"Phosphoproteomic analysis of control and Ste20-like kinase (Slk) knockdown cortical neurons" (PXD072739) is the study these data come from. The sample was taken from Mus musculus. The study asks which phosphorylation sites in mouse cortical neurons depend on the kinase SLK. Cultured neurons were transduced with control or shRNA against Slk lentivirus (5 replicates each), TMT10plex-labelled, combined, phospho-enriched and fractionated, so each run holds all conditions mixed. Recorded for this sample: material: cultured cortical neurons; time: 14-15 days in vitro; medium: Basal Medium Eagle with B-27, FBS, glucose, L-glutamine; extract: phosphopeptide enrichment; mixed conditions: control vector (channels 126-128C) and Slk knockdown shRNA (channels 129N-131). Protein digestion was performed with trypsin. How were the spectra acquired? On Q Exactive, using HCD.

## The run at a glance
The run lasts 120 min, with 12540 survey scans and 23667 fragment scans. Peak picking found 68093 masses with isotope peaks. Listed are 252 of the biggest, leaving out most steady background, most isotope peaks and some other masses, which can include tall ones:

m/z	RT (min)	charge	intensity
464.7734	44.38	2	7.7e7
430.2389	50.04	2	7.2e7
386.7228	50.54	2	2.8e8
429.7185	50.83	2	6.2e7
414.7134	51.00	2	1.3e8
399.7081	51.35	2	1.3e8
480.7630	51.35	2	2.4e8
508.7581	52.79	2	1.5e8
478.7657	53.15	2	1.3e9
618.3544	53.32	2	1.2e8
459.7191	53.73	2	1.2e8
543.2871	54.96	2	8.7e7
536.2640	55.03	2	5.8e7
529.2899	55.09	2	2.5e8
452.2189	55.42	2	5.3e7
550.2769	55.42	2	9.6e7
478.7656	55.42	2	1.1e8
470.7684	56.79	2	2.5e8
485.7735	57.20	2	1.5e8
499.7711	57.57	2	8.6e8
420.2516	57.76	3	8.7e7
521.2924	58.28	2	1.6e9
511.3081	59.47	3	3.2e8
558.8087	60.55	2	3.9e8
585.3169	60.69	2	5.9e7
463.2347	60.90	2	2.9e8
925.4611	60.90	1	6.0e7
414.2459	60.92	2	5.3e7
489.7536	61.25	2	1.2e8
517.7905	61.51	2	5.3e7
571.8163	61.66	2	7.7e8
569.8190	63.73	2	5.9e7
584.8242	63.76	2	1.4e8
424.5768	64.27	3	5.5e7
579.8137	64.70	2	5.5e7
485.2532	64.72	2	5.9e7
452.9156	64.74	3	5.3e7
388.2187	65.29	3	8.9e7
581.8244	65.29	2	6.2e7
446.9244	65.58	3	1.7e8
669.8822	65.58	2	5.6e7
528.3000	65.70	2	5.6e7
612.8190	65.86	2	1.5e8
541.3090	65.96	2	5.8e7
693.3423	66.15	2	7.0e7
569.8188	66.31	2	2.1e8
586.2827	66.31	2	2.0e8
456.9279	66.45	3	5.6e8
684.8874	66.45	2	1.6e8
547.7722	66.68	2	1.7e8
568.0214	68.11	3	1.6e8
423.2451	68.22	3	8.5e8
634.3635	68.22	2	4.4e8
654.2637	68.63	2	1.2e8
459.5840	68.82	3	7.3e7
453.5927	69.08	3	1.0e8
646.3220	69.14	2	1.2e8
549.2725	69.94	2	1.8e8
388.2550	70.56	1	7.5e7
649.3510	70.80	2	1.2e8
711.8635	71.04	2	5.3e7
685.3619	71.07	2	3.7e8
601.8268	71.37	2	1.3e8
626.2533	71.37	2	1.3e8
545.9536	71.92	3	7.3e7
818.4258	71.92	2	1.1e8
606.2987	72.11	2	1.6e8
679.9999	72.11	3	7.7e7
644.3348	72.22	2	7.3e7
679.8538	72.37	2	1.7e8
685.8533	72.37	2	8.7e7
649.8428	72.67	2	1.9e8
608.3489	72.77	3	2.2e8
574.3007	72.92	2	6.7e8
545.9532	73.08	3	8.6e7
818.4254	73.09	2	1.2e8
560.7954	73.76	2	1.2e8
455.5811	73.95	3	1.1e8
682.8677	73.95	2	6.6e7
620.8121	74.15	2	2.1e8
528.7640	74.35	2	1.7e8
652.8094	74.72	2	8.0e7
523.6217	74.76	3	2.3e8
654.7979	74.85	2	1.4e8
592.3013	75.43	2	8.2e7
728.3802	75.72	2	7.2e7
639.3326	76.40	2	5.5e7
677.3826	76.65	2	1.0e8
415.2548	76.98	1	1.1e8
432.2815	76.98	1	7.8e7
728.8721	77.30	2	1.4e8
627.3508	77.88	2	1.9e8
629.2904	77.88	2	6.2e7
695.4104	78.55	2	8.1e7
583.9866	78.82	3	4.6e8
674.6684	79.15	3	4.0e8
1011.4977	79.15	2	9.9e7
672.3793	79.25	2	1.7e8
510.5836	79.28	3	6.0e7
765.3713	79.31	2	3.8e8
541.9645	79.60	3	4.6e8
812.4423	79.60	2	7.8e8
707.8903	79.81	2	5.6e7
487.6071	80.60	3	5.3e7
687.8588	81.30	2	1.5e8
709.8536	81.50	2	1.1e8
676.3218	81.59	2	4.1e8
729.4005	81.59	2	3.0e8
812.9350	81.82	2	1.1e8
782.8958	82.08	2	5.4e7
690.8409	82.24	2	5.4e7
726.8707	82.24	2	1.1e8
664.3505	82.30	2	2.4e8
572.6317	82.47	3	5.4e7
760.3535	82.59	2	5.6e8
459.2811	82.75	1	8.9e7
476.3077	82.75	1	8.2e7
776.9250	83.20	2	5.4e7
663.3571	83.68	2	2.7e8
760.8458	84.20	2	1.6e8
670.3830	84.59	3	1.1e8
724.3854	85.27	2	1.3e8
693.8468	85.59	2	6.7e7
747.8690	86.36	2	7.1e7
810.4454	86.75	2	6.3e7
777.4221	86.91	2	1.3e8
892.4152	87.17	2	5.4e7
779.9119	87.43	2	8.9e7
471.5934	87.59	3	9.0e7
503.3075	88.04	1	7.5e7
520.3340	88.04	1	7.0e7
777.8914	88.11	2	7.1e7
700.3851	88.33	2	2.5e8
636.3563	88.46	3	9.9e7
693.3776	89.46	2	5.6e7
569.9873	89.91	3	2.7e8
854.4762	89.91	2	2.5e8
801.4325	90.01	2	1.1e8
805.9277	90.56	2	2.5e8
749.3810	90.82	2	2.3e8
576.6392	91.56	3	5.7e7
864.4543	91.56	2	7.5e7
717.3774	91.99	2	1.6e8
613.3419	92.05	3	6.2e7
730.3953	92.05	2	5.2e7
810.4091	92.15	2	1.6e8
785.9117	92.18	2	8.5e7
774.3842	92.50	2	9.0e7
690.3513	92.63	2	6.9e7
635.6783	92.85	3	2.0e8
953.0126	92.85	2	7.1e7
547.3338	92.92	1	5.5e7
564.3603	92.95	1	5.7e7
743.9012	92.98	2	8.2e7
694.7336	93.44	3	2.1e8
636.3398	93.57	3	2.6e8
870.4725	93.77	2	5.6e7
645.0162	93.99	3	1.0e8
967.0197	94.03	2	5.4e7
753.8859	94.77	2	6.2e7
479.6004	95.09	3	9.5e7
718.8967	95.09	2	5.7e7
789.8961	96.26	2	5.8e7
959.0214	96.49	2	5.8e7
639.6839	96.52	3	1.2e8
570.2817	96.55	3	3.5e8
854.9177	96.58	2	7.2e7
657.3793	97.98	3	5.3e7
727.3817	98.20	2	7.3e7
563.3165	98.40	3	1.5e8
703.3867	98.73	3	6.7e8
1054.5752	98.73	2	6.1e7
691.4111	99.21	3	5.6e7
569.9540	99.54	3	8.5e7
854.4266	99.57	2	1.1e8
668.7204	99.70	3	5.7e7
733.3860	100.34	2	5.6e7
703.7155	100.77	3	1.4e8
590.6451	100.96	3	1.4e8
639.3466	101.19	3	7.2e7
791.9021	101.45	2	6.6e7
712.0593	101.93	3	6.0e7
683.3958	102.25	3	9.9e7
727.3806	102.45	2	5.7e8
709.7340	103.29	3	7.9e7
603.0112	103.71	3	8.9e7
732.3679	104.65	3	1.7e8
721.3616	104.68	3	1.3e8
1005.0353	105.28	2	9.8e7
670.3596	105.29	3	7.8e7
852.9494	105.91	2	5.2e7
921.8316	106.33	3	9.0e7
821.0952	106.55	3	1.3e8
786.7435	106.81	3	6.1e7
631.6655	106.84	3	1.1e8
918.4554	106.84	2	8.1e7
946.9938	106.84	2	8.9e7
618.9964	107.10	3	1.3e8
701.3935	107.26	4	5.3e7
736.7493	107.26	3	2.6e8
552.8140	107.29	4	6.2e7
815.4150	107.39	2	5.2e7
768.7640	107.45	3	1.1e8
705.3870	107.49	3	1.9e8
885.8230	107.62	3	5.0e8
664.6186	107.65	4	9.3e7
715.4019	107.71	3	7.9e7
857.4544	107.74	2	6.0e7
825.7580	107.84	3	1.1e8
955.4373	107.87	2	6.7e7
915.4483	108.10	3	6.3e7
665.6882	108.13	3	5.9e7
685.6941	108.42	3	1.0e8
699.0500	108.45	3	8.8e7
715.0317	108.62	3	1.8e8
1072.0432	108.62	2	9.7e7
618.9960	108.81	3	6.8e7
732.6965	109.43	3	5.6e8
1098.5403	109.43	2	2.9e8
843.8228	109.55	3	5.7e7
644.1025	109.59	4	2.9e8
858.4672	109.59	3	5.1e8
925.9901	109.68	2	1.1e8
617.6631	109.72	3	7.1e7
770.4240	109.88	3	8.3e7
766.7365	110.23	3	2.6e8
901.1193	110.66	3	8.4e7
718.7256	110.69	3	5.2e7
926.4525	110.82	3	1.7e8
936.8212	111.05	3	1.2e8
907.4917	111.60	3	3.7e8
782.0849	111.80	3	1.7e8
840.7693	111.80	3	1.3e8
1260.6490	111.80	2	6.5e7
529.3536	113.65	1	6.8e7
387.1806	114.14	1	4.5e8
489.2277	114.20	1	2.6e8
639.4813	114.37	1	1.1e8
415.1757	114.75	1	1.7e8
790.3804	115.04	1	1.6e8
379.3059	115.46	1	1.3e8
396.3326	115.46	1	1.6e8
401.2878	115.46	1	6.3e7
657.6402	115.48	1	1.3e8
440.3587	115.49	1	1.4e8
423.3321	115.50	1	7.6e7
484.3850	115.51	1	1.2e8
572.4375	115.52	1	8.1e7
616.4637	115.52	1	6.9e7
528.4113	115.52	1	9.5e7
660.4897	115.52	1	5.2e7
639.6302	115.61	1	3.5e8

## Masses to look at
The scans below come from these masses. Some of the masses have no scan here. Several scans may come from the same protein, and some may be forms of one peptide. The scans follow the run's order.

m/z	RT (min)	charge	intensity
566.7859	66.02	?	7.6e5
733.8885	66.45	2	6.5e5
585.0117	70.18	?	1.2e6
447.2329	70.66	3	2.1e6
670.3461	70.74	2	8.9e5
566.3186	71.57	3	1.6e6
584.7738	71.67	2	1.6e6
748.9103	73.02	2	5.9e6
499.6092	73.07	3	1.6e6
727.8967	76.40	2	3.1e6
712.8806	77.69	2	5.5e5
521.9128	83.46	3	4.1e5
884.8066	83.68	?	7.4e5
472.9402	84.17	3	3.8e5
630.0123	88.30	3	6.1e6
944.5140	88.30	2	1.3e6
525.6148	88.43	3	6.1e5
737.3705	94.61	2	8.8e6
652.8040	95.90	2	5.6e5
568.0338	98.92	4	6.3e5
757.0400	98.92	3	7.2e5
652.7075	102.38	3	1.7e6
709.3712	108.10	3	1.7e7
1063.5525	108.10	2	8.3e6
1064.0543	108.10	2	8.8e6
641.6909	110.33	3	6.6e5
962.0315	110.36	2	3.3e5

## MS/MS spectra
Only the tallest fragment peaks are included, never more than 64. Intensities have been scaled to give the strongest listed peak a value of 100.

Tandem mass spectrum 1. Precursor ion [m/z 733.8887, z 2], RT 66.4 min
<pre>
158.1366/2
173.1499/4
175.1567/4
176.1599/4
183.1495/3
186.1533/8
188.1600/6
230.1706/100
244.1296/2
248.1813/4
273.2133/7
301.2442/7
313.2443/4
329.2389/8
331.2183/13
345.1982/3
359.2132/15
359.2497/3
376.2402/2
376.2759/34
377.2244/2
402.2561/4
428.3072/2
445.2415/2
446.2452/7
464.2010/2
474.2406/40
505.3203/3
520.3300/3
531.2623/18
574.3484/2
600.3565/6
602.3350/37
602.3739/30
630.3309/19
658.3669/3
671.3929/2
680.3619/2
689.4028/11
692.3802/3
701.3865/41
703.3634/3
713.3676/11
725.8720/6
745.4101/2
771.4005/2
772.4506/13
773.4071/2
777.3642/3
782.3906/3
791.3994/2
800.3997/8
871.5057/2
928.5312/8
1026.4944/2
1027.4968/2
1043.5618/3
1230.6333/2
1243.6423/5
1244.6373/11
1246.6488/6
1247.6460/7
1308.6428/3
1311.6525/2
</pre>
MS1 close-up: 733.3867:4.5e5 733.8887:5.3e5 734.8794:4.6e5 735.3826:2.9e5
Leading candidate: (+229.16)-EDGVM(+15.99)SPEK(+229.16) selected as M+1
Chance of being right: 0.90
Fragment ions: 230.17: cleaved tag; 331.22: a1; 359.21: b1; 359.25: y1-NH3; 376.28: y1; 446.25: a2; 474.24: b2; 505.32: y2; 531.26: b3; 602.34: a4; 602.37: y3; 630.33: b4; 671.39: y4-H2O; 689.40: y4; 701.39: precursor-CH4SO^2+; 713.37: b5-CH4SO; 777.36: b5; 800.40: b6-CH4SO; 871.51: y6-CH4SO; 928.53: y7-CH4SO; 1026.49: b8-CH4SO; 1027.50: b8-CH4SO 13C; 1043.56: y8-CH4SO

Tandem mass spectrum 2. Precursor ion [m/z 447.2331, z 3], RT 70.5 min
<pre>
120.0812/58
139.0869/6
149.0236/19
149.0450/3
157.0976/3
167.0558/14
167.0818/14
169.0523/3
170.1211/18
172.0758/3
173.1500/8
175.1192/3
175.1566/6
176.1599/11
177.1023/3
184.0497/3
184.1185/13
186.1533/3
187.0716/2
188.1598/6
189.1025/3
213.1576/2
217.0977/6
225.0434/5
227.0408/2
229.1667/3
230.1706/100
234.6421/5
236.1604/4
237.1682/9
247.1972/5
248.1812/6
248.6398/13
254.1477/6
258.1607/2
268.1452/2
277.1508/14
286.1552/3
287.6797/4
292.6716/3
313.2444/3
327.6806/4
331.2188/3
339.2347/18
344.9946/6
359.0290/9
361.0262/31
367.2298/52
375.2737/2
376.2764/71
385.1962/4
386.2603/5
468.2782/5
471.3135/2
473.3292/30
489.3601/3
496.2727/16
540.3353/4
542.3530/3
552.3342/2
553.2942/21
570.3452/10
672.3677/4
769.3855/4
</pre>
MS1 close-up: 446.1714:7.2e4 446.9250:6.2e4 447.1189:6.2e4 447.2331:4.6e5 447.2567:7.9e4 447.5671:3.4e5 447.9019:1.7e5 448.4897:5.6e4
Leading candidate: (+229.16)-HEGFS(+79.97)PK(+229.16)
Chance of being right: 0.95
Fragment ions: 120.08: immonium F; 184.12: b1^2+; 187.07: int(EG); 230.17: cleaved tag; 237.17: y2^2+; 248.64: b2^2+; 268.15: b3-H2O^2+; 277.15: b3^2+; 339.23: a1; 367.23: b1; 376.28: y1; 385.20: b5-H3PO4^2+; 468.28: a2; 473.33: y2; 496.27: b2; 542.35: y3-H3PO4; 553.29: b3; 769.39: b5-H3PO4

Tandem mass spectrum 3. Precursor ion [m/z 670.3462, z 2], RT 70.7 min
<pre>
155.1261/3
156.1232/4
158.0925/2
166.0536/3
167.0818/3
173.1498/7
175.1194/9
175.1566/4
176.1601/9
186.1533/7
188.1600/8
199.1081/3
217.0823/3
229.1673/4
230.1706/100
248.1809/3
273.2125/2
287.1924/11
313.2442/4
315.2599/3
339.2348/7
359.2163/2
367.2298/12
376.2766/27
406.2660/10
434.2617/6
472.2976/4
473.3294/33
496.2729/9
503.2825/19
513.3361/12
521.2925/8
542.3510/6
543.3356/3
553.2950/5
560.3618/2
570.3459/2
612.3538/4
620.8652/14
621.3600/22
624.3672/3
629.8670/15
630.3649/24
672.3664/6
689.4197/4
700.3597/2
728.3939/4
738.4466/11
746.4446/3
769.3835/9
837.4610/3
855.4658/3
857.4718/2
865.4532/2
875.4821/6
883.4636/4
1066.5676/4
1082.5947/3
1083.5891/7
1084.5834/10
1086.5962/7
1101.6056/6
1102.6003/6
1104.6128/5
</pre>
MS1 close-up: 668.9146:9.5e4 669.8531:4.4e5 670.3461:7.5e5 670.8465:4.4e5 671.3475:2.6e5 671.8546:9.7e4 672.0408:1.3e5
Same neutral mass as scan 2, at another charge and at about the same time. Shared peaks include that scan's b1, b2, b3, y1 and y2.
Leading candidate: (+229.16)-HEGFS(+79.97)PK(+229.16)
Chance of being right: 0.99
Fragment ions: 230.17: cleaved tag; 339.23: a1; 367.23: b1; 376.28: y1; 473.33: y2; 496.27: b2; 542.35: y3-H3PO4; 553.30: b3; 621.36: precursor-H3PO4^2+; 672.37: a4; 689.42: y4-H3PO4; 700.36: b4; 746.44: y5-H3PO4; 769.38: b5-H3PO4; 875.48: y6-H3PO4

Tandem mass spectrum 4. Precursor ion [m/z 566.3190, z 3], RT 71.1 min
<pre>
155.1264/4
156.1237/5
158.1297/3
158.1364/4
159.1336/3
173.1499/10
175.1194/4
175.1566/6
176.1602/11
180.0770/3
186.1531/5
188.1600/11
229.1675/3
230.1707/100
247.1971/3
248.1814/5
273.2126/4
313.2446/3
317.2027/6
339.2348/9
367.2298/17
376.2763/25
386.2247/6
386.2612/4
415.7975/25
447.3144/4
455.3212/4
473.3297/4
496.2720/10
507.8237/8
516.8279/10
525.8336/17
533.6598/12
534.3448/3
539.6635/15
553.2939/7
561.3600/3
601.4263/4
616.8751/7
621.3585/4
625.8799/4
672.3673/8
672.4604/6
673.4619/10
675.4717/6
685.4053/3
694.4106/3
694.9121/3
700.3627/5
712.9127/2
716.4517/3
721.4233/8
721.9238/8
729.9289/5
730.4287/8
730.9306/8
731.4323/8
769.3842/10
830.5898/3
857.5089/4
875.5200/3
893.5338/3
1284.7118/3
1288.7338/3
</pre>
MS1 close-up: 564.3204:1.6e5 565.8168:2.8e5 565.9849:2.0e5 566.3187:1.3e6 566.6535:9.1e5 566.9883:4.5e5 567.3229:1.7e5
Against scan 3, the neutral mass is about 357.26 Da heavier. Shared peaks include that scan's b1, b2, b3, b4 and y1. Shifted by that mass: scan 3's y2 to 830.59 (y3 here).
Leading candidate: (+229.16)-HEGFS(+79.97)PK(+229.16)K(+229.16)
Chance of being right: 0.99
Fragment ions: 230.17: cleaved tag; 339.23: a1; 367.23: b1; 376.28: y1; 415.80: y3^2+; 496.27: b2; 533.66: precursor-H3PO4^3+; 553.29: b3; 616.88: y7-H3PO4^2+; 672.37: a4; 700.36: b4; 769.38: b5-H3PO4; 830.59: y3

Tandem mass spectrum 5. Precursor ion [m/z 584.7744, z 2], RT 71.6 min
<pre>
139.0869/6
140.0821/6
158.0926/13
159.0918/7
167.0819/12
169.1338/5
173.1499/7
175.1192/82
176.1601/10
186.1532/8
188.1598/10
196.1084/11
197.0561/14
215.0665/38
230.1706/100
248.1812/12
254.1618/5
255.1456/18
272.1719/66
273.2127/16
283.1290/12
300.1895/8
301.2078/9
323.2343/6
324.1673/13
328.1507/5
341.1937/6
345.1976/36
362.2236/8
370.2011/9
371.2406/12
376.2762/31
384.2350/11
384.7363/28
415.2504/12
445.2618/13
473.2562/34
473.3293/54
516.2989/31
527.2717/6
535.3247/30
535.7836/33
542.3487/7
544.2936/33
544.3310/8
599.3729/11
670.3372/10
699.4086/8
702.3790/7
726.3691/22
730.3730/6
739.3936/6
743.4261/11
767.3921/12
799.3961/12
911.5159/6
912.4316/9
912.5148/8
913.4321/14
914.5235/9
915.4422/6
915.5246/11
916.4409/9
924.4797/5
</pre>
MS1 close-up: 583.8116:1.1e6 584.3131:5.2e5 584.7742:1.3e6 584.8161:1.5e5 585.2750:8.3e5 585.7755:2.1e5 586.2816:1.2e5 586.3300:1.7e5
Leading candidate: (+229.16)-DQAWS(+79.97)PR
Chance of being right: 0.99
Fragment ions: 158.09: y1-NH3; 159.09: immonium W; 175.12: y1; 230.17: cleaved tag; 254.16: y2-H2O; 255.15: y2-NH3; 272.17: y2; 341.19: y3-H3PO4; 345.20: b1; 445.26: a2; 473.26: b2; 516.30: a3; 527.27: b3-NH3; 535.78: precursor-H3PO4^2+; 544.29: b3; 702.38: a4; 726.37: y6-H3PO4; 730.37: b4; 799.40: b5-H3PO4

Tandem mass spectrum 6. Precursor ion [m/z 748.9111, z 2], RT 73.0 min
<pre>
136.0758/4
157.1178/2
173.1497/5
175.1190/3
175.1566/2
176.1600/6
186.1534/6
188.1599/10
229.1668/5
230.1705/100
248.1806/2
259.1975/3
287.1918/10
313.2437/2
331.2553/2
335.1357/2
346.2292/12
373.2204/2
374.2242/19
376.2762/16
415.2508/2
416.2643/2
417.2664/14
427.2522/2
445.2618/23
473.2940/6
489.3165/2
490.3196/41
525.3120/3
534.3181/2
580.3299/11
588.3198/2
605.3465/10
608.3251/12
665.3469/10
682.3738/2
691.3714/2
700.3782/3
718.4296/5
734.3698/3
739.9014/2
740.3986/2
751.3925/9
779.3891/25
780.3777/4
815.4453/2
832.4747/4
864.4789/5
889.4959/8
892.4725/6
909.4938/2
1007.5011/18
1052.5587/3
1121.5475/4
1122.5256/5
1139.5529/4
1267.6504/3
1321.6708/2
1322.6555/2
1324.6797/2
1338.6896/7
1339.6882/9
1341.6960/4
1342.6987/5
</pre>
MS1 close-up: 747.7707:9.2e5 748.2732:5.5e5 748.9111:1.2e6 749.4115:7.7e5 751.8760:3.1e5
Leading candidate: (+229.16)-GSAYGNIDNK(+229.16)
Chance of being right: 0.99
Fragment ions: 136.08: immonium Y; 230.17: cleaved tag; 259.20: a1; 287.19: b1; 335.14: int(YGN); 346.23: a2; 374.22: b2; 376.28: y1; 417.27: a3; 427.25: b3-H2O; 445.26: b3; 473.29: y2-NH3; 490.32: y2; 580.33: a4; 588.32: y3-NH3; 605.35: y3; 608.33: b4; 665.35: b5; 718.43: y4; 739.90: precursor-H2O^2+; 740.40: precursor-NH3^2+; 751.39: a6; 779.39: b6; 815.45: y5-NH3; 832.47: y5; 864.48: a7; 889.50: y6; 892.47: b7; 1007.50: b8; 1052.56: y7; 1121.55: b9

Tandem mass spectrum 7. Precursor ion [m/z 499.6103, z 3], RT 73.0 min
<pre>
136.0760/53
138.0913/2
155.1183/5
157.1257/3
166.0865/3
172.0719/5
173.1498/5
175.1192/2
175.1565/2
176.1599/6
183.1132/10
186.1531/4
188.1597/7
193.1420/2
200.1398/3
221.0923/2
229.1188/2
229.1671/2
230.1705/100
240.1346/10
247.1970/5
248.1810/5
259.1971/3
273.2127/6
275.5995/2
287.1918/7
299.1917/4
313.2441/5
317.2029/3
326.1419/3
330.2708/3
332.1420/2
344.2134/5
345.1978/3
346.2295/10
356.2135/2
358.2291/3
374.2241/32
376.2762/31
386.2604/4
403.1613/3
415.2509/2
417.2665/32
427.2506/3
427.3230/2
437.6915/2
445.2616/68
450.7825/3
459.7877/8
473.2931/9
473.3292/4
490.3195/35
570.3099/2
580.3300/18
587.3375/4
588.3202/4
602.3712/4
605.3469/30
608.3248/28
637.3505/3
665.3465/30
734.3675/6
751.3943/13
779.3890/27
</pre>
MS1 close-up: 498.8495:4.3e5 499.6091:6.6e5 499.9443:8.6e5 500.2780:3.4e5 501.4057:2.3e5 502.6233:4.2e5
The same neutral mass as scan 6, at another charge and at about the same time. The peaks in common include scan 6's b2, b3, b4, b5, b6, y1, y2 and y3.
Leading candidate: (+229.16)-GSAYGNIDNK(+229.16)
Chance of being right: 0.99
Fragment ions: 136.08: immonium Y; 172.07: int(GN); 221.09: int(YG); 229.12: int(ID); 230.17: cleaved tag; 259.20: a1; 287.19: b1; 346.23: a2; 356.21: b2-H2O; 374.22: b2; 376.28: y1; 417.27: a3; 427.25: b3-H2O; 445.26: b3; 473.29: y2-NH3; 490.32: y2; 580.33: a4; 587.34: y3-H2O; 588.32: y3-NH3; 605.35: y3; 608.32: b4; 637.35: a5; 665.35: b5; 751.39: a6; 779.39: b6

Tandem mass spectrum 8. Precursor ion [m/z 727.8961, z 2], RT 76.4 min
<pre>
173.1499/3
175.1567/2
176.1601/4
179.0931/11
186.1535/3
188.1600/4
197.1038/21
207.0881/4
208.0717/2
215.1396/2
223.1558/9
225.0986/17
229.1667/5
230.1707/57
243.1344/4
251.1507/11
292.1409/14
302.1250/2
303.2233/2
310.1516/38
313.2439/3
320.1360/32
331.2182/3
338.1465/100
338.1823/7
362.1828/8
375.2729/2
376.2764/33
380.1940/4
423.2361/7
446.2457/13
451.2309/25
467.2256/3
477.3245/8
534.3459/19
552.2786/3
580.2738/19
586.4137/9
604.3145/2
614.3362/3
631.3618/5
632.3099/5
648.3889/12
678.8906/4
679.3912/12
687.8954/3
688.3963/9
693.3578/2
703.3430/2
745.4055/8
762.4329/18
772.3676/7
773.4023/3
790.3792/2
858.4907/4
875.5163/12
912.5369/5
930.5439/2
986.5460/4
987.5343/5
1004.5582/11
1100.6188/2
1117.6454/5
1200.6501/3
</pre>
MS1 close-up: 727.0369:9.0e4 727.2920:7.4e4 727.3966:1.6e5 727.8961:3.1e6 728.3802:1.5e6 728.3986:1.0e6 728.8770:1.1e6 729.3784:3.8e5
Leading candidate: (+42.01)-ASHLELNNGTK(+229.16)
Chance of being right: 0.99
Fragment ions: 197.10: int(SH-CO); 207.09: int(SH-H2O); 215.14: int(LE-CO); 223.16: int(HL-CO); 225.10: int(SH); 230.17: cleaved tag; 243.13: int(LE); 251.15: int(HL); 310.15: a3; 320.14: b3-H2O; 338.15: b3; 338.18: int(SHL); 362.18: int(HLE-H2O); 376.28: y1; 380.19: int(HLE); 423.24: a4; 451.23: b4; 467.23: int(SHLE); 477.32: y2; 534.35: y3; 552.28: a5; 580.27: b5; 631.36: y4-NH3; 648.39: y4; 693.36: b6; 745.41: y5-NH3; 762.43: y5; 790.38: b7-NH3; 858.49: y6-NH3; 875.52: y6; 986.55: y7-H2O; 987.53: y7-NH3; 1004.56: y7; 1100.62: y8-NH3; 1117.65: y8

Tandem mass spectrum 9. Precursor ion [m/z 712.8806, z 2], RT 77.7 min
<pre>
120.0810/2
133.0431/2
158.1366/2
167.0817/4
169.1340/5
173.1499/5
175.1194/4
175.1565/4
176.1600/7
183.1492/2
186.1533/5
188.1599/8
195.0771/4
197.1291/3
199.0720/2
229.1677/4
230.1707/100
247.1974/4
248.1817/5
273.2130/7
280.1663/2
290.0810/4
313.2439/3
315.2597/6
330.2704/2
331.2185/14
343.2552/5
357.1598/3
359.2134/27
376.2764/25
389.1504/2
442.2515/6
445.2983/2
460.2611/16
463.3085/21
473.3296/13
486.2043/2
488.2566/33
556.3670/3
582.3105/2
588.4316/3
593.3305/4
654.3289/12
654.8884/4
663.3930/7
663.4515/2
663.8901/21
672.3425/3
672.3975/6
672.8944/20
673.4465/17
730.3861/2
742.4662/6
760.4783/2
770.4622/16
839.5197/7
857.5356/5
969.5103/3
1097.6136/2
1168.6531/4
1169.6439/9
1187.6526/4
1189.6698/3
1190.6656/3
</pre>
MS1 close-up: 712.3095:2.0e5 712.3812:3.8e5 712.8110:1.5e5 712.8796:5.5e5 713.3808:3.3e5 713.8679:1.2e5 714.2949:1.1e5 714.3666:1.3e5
Leading candidate: (+229.16)-EEPS(+79.97)PISK(+229.16)
Chance of being right: 0.99
Fragment ions: 230.17: cleaved tag; 331.22: a1; 359.21: b1; 376.28: y1; 445.30: y2-H2O; 460.26: a2; 463.31: y2; 488.26: b2; 654.33: b4-H3PO4; 663.89: precursor-H3PO4^2+; 673.45: y4; 742.47: y5-H3PO4; 839.52: y6-H3PO4

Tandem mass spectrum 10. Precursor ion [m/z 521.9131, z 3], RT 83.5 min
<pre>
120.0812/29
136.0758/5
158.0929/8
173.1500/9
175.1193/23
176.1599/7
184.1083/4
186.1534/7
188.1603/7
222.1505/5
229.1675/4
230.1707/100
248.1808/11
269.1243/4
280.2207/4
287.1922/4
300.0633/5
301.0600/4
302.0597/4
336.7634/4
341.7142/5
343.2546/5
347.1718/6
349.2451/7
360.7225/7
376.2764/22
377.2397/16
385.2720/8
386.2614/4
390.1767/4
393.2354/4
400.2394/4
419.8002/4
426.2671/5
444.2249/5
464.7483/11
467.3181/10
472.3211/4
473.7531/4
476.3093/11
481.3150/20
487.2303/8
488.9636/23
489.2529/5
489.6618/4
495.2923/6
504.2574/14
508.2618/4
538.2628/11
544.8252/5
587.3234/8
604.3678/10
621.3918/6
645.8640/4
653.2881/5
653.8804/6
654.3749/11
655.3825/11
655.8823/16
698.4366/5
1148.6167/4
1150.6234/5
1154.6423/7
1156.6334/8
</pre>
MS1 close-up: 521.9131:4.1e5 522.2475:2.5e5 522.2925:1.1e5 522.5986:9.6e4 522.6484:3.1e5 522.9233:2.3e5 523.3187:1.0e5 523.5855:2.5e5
Leading candidate: (+229.16)-GRLGS(+79.97)MDSFER
Chance of being right: 0.99
Fragment ions: 120.08: immonium F; 158.09: y1-NH3; 175.12: y1; 222.15: b2^2+; 230.17: cleaved tag; 287.19: b1; 341.71: b5-H3PO4^2+; 426.27: b2-NH3; 464.75: b7-H3PO4^2+; 489.25: precursor-H3PO4^3+; 508.26: b8-H3PO4^2+; 538.26: y4; 653.29: y5

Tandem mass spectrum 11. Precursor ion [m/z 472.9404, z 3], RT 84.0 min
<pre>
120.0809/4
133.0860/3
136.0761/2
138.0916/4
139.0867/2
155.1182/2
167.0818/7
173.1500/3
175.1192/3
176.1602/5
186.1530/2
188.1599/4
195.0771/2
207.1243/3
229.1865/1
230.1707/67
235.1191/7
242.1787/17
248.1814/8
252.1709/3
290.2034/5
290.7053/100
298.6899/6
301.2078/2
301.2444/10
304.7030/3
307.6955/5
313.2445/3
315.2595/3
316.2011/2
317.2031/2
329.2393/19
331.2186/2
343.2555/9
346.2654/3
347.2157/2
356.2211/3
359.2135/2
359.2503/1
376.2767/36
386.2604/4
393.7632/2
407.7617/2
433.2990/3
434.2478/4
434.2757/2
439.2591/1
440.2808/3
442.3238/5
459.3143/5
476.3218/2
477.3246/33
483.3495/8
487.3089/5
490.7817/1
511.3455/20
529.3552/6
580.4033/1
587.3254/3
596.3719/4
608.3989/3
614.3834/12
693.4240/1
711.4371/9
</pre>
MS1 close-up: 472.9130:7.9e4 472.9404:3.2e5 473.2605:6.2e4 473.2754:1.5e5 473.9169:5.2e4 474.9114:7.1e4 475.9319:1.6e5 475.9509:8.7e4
Leading candidate: (+229.16)-VLS(+79.97)PPHTK(+229.16)
Chance of being right: 0.99
Fragment ions: 230.17: cleaved tag; 298.69: y3-H2O^2+; 301.24: a1; 307.70: y3^2+; 329.24: b1; 347.22: y4-H2O^2+; 356.22: y4^2+; 359.25: y1-NH3; 376.28: y1; 439.26: y6-H3PO4^2+; 440.28: precursor-H3PO4^3+; 442.32: b2; 459.31: y2-H2O; 477.32: y2; 511.35: b3-H3PO4; 596.37: y3-H2O; 608.40: b4-H3PO4; 614.38: y3; 693.42: y4-H2O; 711.44: y4

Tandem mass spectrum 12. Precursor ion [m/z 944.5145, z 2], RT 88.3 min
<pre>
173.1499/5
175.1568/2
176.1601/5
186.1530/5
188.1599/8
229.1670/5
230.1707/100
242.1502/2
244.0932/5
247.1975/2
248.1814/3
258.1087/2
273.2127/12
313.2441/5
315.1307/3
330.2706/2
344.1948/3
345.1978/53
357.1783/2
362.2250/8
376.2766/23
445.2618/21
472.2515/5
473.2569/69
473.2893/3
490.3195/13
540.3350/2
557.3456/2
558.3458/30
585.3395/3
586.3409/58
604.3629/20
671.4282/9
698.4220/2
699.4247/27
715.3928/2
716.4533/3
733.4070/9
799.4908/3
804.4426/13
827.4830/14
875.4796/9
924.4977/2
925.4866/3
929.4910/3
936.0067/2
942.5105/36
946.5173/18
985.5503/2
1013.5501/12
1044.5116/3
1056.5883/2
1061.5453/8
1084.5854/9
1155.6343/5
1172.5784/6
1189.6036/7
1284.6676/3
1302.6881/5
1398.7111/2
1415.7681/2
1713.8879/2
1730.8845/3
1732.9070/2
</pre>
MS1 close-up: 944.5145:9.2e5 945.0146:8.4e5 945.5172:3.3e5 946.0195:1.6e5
Leading candidate: (+229.16)-DQLIQDAAAENNK(+229.16)
Chance of being right: 0.99
Fragment ions: 230.17: cleaved tag; 242.15: int(QL); 244.09: int(QD); 258.11: int(DAA); 315.13: int(QDA); 345.20: b1; 357.18: int(IQD); 376.28: y1; 445.26: a2; 473.26: b2; 473.29: y2-NH3; 490.32: y2; 558.35: a3; 586.34: b3; 604.36: y3; 671.43: a4; 699.42: b4; 715.39: y4-H2O; 733.41: y4; 799.49: a5; 804.44: y5; 827.48: b5; 875.48: y6; 924.50: b6-H2O; 925.49: b6-NH3; 929.49: y7-NH3; 936.01: precursor-NH3^2+; 942.51: b6; 946.52: y7; 985.55: a7; 1013.55: b7; 1044.51: y8-NH3; 1056.59: a8; 1061.55: y8; 1084.59: b8; 1172.58: y9-NH3; 1189.60: y9; 1284.67: b10; 1302.69: y10; 1398.71: b11; 1415.77: y11

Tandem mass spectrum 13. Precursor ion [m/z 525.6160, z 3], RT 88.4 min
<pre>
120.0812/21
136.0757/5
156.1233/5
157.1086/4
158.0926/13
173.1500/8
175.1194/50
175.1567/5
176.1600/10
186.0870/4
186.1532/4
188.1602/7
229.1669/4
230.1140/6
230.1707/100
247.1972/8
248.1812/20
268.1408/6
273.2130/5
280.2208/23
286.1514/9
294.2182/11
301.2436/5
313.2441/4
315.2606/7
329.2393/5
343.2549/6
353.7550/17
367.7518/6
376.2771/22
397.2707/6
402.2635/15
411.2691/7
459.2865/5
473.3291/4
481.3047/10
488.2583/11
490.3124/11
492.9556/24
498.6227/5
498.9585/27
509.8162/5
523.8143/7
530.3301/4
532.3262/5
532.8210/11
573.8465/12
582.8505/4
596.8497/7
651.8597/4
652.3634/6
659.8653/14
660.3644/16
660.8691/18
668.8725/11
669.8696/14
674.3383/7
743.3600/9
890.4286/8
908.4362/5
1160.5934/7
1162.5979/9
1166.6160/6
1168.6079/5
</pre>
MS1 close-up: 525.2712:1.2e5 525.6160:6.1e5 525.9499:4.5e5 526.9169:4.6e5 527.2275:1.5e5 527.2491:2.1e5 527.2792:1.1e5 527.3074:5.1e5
Leading candidate: (+229.16)-K(+229.16)FS(+79.97)WGQQR
Chance of being right: 0.99
Fragment ions: 120.08: immonium F; 157.11: y1-H2O; 158.09: y1-NH3; 175.12: y1; 230.17: cleaved tag; 286.15: y2-NH3; 294.22: b1^2+; 367.75: b2^2+; 402.26: b3-H3PO4^2+; 488.26: y4; 492.96: precursor-H3PO4^3+; 523.81: b5-H3PO4^2+; 674.34: y5; 743.36: y6-H3PO4; 890.43: y7-H3PO4

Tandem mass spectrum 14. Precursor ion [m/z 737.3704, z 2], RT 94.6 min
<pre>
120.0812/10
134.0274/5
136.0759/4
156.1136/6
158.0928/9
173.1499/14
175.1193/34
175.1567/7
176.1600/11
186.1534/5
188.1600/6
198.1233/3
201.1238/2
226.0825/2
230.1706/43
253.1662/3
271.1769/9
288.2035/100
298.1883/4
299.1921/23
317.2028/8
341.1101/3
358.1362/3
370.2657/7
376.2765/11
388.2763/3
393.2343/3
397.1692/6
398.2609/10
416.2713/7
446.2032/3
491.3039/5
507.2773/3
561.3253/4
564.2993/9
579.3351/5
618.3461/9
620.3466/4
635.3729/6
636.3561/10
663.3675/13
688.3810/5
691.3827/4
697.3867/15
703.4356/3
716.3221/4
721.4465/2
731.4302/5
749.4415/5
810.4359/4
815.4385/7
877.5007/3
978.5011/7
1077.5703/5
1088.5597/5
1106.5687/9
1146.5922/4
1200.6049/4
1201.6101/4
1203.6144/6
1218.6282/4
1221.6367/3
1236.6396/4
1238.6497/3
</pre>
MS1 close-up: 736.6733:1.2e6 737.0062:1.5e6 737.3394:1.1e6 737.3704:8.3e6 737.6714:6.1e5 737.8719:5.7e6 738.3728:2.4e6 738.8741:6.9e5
Leading candidate: (+229.16)-S(+79.97)VYGLQNDIR
Chance of being right: 0.99
Fragment ions: 136.08: immonium Y; 158.09: y1-NH3; 175.12: y1; 230.17: cleaved tag; 271.18: y2-NH3; 288.20: y2; 358.14: int(QND); 397.17: b1; 398.26: b2-H3PO4; 561.33: b3-H3PO4; 618.35: b4-H3PO4; 688.38: precursor-H3PO4^2+; 716.32: b4; 731.43: b5-H3PO4; 815.44: y7; 978.50: y8; 1077.57: y9; 1088.56: b8-H3PO4

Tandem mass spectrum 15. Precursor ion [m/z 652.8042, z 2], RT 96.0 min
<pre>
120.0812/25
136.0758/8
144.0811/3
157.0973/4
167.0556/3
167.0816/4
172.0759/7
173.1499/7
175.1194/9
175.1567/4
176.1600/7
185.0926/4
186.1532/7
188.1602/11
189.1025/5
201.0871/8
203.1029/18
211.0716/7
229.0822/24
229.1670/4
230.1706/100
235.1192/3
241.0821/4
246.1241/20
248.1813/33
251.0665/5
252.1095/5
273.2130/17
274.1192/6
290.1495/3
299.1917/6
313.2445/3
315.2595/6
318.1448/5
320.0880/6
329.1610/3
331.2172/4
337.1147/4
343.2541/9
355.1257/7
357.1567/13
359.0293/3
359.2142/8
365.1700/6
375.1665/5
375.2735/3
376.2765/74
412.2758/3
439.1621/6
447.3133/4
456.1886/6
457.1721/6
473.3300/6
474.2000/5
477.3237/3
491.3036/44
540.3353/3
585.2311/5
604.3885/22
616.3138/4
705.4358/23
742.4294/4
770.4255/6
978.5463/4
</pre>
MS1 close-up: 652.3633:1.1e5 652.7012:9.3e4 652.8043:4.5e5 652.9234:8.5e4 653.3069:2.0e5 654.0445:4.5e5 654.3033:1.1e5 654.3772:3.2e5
Leading candidate: unidentified

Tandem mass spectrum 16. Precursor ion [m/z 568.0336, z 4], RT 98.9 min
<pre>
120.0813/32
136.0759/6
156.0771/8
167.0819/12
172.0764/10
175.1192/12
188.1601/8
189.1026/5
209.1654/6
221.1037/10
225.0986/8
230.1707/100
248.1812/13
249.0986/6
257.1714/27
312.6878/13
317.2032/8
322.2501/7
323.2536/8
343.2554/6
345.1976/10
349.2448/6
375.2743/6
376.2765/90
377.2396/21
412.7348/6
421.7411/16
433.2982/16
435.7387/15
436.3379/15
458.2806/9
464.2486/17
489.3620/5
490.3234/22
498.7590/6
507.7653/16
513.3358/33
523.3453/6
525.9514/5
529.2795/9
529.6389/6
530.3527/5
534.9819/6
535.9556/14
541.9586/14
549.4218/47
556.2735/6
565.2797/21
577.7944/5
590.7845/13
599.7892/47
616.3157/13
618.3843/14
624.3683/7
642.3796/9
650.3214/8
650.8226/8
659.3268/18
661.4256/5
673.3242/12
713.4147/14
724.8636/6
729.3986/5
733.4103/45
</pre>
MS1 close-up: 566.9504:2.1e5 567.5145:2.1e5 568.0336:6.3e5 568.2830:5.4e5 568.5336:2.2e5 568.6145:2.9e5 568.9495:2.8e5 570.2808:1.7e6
Leading candidate: (+229.16)-FLQDHGSDS(+79.97)FLAEHK(+229.16)
Chance of being right: 0.80
Next best: (+229.16)-FLQDHGS(+79.97)DSFLAEHK(+229.16) (0.15)
The peaks do not settle the modification site.
Fragment ions (first sequence): 120.08: immonium F; 230.17: cleaved tag; 257.17: y2^2+; 312.69: y3-H2O^2+; 349.24: a1; 376.28: y1; 377.24: b1; 435.74: b5^2+; 464.25: b6^2+; 490.32: b2; 498.76: b7-H2O^2+; 507.77: b7^2+; 513.34: y2; 556.27: b8-H2O^2+; 565.28: b8^2+; 599.79: b9-H3PO4^2+; 618.38: b3; 624.37: y3-H2O; 642.38: y3; 673.32: b10-H3PO4^2+; 713.41: y4; 733.41: b4

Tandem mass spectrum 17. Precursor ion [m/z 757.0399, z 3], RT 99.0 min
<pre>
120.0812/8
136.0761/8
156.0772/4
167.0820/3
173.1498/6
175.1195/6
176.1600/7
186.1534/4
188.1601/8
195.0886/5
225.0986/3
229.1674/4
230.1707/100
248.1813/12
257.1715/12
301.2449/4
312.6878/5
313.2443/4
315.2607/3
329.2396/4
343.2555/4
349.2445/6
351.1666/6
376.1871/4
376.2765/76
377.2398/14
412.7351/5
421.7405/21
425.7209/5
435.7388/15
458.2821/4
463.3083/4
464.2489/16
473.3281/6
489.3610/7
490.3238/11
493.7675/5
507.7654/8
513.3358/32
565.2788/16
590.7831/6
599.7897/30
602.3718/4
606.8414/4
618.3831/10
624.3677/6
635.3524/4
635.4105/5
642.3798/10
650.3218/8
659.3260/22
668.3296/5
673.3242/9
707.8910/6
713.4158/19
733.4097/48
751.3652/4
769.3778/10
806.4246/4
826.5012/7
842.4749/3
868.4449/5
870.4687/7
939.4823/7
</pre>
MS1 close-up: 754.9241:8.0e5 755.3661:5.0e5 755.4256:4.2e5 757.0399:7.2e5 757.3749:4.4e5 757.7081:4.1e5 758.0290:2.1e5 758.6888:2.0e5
Leading candidate: (+229.16)-FLQDHGSDS(+79.97)FLAEHK(+229.16)
Chance of being right: 0.98
Fragment ions: 120.08: immonium F; 195.09: int(HG); 230.17: cleaved tag; 257.17: y2^2+; 312.69: y3-H2O^2+; 349.24: a1; 376.28: y1; 377.24: b1; 435.74: b5^2+; 464.25: b6^2+; 490.32: b2; 507.77: b7^2+; 513.34: y2; 565.28: b8^2+; 599.79: b9-H3PO4^2+; 618.38: b3; 624.37: y3-H2O; 642.38: y3; 673.32: b10-H3PO4^2+; 713.42: y4; 733.41: b4; 751.37: precursor-NH3^3+; 826.50: y5; 842.47: a5; 870.47: b5

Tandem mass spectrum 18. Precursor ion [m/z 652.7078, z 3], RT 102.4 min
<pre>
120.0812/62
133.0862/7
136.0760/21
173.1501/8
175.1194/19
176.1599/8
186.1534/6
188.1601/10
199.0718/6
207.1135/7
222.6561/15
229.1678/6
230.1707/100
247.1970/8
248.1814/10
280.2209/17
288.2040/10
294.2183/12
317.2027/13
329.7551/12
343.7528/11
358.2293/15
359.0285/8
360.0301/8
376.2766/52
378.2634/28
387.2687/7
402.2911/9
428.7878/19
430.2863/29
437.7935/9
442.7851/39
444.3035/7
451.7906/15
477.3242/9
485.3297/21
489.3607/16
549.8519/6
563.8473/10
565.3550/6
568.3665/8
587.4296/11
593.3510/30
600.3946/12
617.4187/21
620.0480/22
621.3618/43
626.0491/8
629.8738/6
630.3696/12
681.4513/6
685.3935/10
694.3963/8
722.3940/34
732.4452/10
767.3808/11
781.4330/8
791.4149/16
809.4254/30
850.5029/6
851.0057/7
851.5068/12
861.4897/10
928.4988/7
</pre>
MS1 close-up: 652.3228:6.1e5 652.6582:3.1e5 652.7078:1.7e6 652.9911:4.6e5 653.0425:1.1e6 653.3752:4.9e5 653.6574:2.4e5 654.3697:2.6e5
Leading candidate: (+229.16)-K(+229.16)VS(+79.97)EIEDQLK(+229.16)
Chance of being right: 0.99
Fragment ions: 230.17: cleaved tag; 294.22: b1^2+; 343.75: b2^2+; 376.28: y1; 378.26: b3-H3PO4^2+; 442.79: b4-H3PO4^2+; 489.36: y2; 563.85: b6-H3PO4^2+; 587.43: b1; 600.39: y3-NH3; 617.42: y3; 620.05: precursor-H3PO4^3+; 621.36: b7-H3PO4^2+; 685.39: b8-H3PO4^2+; 732.45: y4; 861.49: y5

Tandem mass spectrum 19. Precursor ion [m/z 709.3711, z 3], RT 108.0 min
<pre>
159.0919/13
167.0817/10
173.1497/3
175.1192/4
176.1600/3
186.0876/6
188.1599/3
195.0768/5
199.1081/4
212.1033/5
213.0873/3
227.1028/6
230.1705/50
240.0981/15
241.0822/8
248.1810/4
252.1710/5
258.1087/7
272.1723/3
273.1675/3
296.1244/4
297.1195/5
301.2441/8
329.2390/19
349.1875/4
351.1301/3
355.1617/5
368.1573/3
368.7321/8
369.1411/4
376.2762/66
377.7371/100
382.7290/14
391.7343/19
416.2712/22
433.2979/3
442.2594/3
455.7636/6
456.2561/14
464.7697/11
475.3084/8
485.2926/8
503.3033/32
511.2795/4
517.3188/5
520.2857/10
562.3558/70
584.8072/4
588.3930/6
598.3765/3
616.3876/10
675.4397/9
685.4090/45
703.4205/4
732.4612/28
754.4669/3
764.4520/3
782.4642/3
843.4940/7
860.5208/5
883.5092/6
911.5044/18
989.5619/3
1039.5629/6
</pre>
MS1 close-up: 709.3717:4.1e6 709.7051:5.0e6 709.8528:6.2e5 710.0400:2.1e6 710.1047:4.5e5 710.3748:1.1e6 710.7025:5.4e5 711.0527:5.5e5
Leading candidate: (+229.16)-VSSLS(+79.97)PEQEQGLWK(+229.16)
Chance of being right: 0.99
Fragment ions: 159.09: immonium W; 186.09: int(QG); 199.11: int(PE-CO); 227.10: int(PE); 230.17: cleaved tag; 240.10: int(EQ-H2O); 258.11: int(EQ); 273.17: y2-NH3^2+; 301.24: a1; 329.24: b1; 355.16: int(PEQ); 376.28: y1; 416.27: b2; 475.31: a3; 485.29: b3-H2O; 503.30: b3; 562.36: y2; 588.39: a4; 598.38: b4-H2O; 616.39: b4; 675.44: y3; 685.41: b5-H3PO4; 732.46: y4; 782.46: b6-H3PO4; 843.49: y5-NH3; 860.52: y5; 911.50: b7-H3PO4; 989.56: y6; 1039.56: b8-H3PO4

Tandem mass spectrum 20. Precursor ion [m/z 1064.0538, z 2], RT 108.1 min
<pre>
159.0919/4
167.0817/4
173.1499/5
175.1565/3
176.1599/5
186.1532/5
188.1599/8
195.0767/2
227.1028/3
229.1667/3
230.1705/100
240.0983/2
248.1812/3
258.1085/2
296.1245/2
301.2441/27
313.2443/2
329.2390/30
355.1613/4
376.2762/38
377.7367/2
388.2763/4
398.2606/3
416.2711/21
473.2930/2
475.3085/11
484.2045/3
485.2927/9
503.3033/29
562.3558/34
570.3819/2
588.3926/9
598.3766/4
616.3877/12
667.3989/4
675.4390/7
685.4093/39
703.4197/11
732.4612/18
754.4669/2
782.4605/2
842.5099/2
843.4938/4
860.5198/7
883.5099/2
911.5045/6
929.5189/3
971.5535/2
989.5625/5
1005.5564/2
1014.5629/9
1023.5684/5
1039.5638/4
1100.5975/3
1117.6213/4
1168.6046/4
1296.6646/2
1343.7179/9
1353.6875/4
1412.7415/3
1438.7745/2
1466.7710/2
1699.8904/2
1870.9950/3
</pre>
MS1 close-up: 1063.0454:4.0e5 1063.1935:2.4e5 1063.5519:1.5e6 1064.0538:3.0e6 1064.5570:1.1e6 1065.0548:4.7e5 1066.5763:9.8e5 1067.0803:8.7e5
Leading candidate: (+229.16)-VSSLS(+79.97)PEQEQGLWK(+229.16) selected as M+1
Chance of being right: 0.99
Fragment ions: 159.09: immonium W; 227.10: int(PE); 230.17: cleaved tag; 240.10: int(EQ-H2O); 258.11: int(EQ); 301.24: a1; 329.24: b1; 355.16: int(PEQ); 376.28: y1; 388.28: a2; 398.26: b2-H2O; 416.27: b2; 475.31: a3; 484.20: int(PEQE); 485.29: b3-H2O; 503.30: b3; 562.36: y2; 588.39: a4; 598.38: b4-H2O; 616.39: b4; 675.44: y3; 685.41: b5-H3PO4; 732.46: y4; 782.46: b6-H3PO4; 843.49: y5-NH3; 860.52: y5; 911.50: b7-H3PO4; 971.55: y6-H2O; 989.56: y6; 1014.56: precursor-H3PO4^2+; 1039.56: b8-H3PO4; 1100.60: y7-NH3; 1117.62: y7; 1168.60: b9-H3PO4; 1296.66: b10-H3PO4; 1343.72: y9; 1353.69: b11-H3PO4; 1412.74: y10-H3PO4; 1466.77: b12-H3PO4; 1699.89: y13-H3PO4

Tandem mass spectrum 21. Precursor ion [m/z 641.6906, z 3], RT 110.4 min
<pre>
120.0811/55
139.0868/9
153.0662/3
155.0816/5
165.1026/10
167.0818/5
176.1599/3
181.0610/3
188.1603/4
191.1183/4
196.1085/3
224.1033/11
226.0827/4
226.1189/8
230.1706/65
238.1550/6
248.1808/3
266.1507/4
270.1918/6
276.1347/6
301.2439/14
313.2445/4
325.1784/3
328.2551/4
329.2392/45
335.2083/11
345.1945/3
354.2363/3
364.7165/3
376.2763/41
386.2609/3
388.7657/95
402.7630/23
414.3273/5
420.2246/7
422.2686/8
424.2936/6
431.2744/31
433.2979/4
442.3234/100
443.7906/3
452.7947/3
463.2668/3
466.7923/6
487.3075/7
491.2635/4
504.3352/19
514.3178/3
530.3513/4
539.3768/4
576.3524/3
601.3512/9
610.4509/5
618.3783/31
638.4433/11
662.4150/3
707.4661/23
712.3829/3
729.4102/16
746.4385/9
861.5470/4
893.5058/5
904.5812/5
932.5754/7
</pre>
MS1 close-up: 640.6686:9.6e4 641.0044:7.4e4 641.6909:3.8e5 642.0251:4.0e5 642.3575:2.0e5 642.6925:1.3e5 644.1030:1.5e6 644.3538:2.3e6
Leading candidate: (+229.16)-VLPVS(+79.97)PGAFQNQK(+229.16)
Chance of being right: 0.99
Fragment ions: 120.08: immonium F; 155.08: int(PG); 226.12: int(PGA); 230.17: cleaved tag; 276.13: int(FQ); 301.24: a1; 329.24: b1; 376.28: y1; 414.33: a2; 442.32: b2; 487.31: y2-NH3; 504.34: y2; 539.38: b3; 601.35: y3-NH3; 610.45: a4; 618.38: y3; 638.44: b4; 707.47: b5-H3PO4; 729.41: y4-NH3; 746.44: y4; 861.55: b7-H3PO4; 893.51: y5; 932.58: b8-H3PO4

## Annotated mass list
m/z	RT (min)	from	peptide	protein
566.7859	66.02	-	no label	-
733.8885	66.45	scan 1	(+229.16)-EDGVM(+15.99)SPEK(+229.16) selected as M+1	Rtn4
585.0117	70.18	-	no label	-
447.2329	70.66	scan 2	(+229.16)-HEGFS(+79.97)PK(+229.16)	Samd14
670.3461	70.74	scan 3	(+229.16)-HEGFS(+79.97)PK(+229.16)	Samd14
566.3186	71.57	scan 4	(+229.16)-HEGFS(+79.97)PK(+229.16)K(+229.16)	Samd14
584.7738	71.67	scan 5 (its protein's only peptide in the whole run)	(+229.16)-DQAWS(+79.97)PR	Fbxo10 (rests on one peptide)
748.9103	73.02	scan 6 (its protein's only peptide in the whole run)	(+229.16)-GSAYGNIDNK(+229.16)	Agpat4 (rests on one peptide)
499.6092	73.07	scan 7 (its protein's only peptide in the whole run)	(+229.16)-GSAYGNIDNK(+229.16)	Agpat4 (rests on one peptide)
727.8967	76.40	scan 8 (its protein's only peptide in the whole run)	(+42.01)-ASHLELNNGTK(+229.16)	Akr1b1 (rests on one peptide)
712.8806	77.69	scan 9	(+229.16)-EEPS(+79.97)PISK(+229.16)	Mrtfb
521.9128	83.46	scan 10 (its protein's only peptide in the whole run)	(+229.16)-GRLGS(+79.97)MDSFER	Tbc1d4 (rests on one peptide)
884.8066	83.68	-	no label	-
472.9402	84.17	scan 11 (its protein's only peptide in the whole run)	(+229.16)-VLS(+79.97)PPHTK(+229.16)	Ubap1 (rests on one peptide)
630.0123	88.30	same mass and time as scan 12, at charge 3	(+229.16)-DQLIQDAAAENNK(+229.16)	Golgb1
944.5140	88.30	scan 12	(+229.16)-DQLIQDAAAENNK(+229.16)	Golgb1
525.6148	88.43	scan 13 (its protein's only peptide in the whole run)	(+229.16)-K(+229.16)FS(+79.97)WGQQR	Usp20 (rests on one peptide)
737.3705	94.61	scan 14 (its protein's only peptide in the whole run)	(+229.16)-S(+79.97)VYGLQNDIR	Rgs7 (rests on one peptide)
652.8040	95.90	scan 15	no label	-
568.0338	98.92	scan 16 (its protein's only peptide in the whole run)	(+229.16)-FLQDHGSDS(+79.97)FLAEHK(+229.16) (site uncertain)	Fkbp3 (rests on one peptide)
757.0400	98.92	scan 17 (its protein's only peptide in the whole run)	(+229.16)-FLQDHGSDS(+79.97)FLAEHK(+229.16)	Fkbp3 (rests on one peptide)
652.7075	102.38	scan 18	(+229.16)-K(+229.16)VS(+79.97)EIEDQLK(+229.16)	Golgb1
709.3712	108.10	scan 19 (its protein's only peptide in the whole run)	(+229.16)-VSSLS(+79.97)PEQEQGLWK(+229.16)	Fam76b (rests on one peptide)
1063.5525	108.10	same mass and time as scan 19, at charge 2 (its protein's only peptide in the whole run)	(+229.16)-VSSLS(+79.97)PEQEQGLWK(+229.16)	Fam76b (rests on one peptide)
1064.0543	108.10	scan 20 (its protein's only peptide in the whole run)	(+229.16)-VSSLS(+79.97)PEQEQGLWK(+229.16) selected as M+1	Fam76b (rests on one peptide)
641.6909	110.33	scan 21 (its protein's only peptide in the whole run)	(+229.16)-VLPVS(+79.97)PGAFQNQK(+229.16)	Zfp719 (rests on one peptide)
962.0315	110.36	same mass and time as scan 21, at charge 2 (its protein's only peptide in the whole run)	(+229.16)-VLPVS(+79.97)PGAFQNQK(+229.16)	Zfp719 (rests on one peptide)

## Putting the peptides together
- Scans 2, 3 and 4: 2 peptides of Sterile alpha motif domain-containing protein 14 (Samd14, Q8K070). These scans cover residues 263-270 of its 417 residues.
- Scans 12 and 18: 2 peptides of Golgb1 protein (Golgb1, B2RWW2). These scans cover residues 2483-2495 and 2653-2662 of its 3238 residues.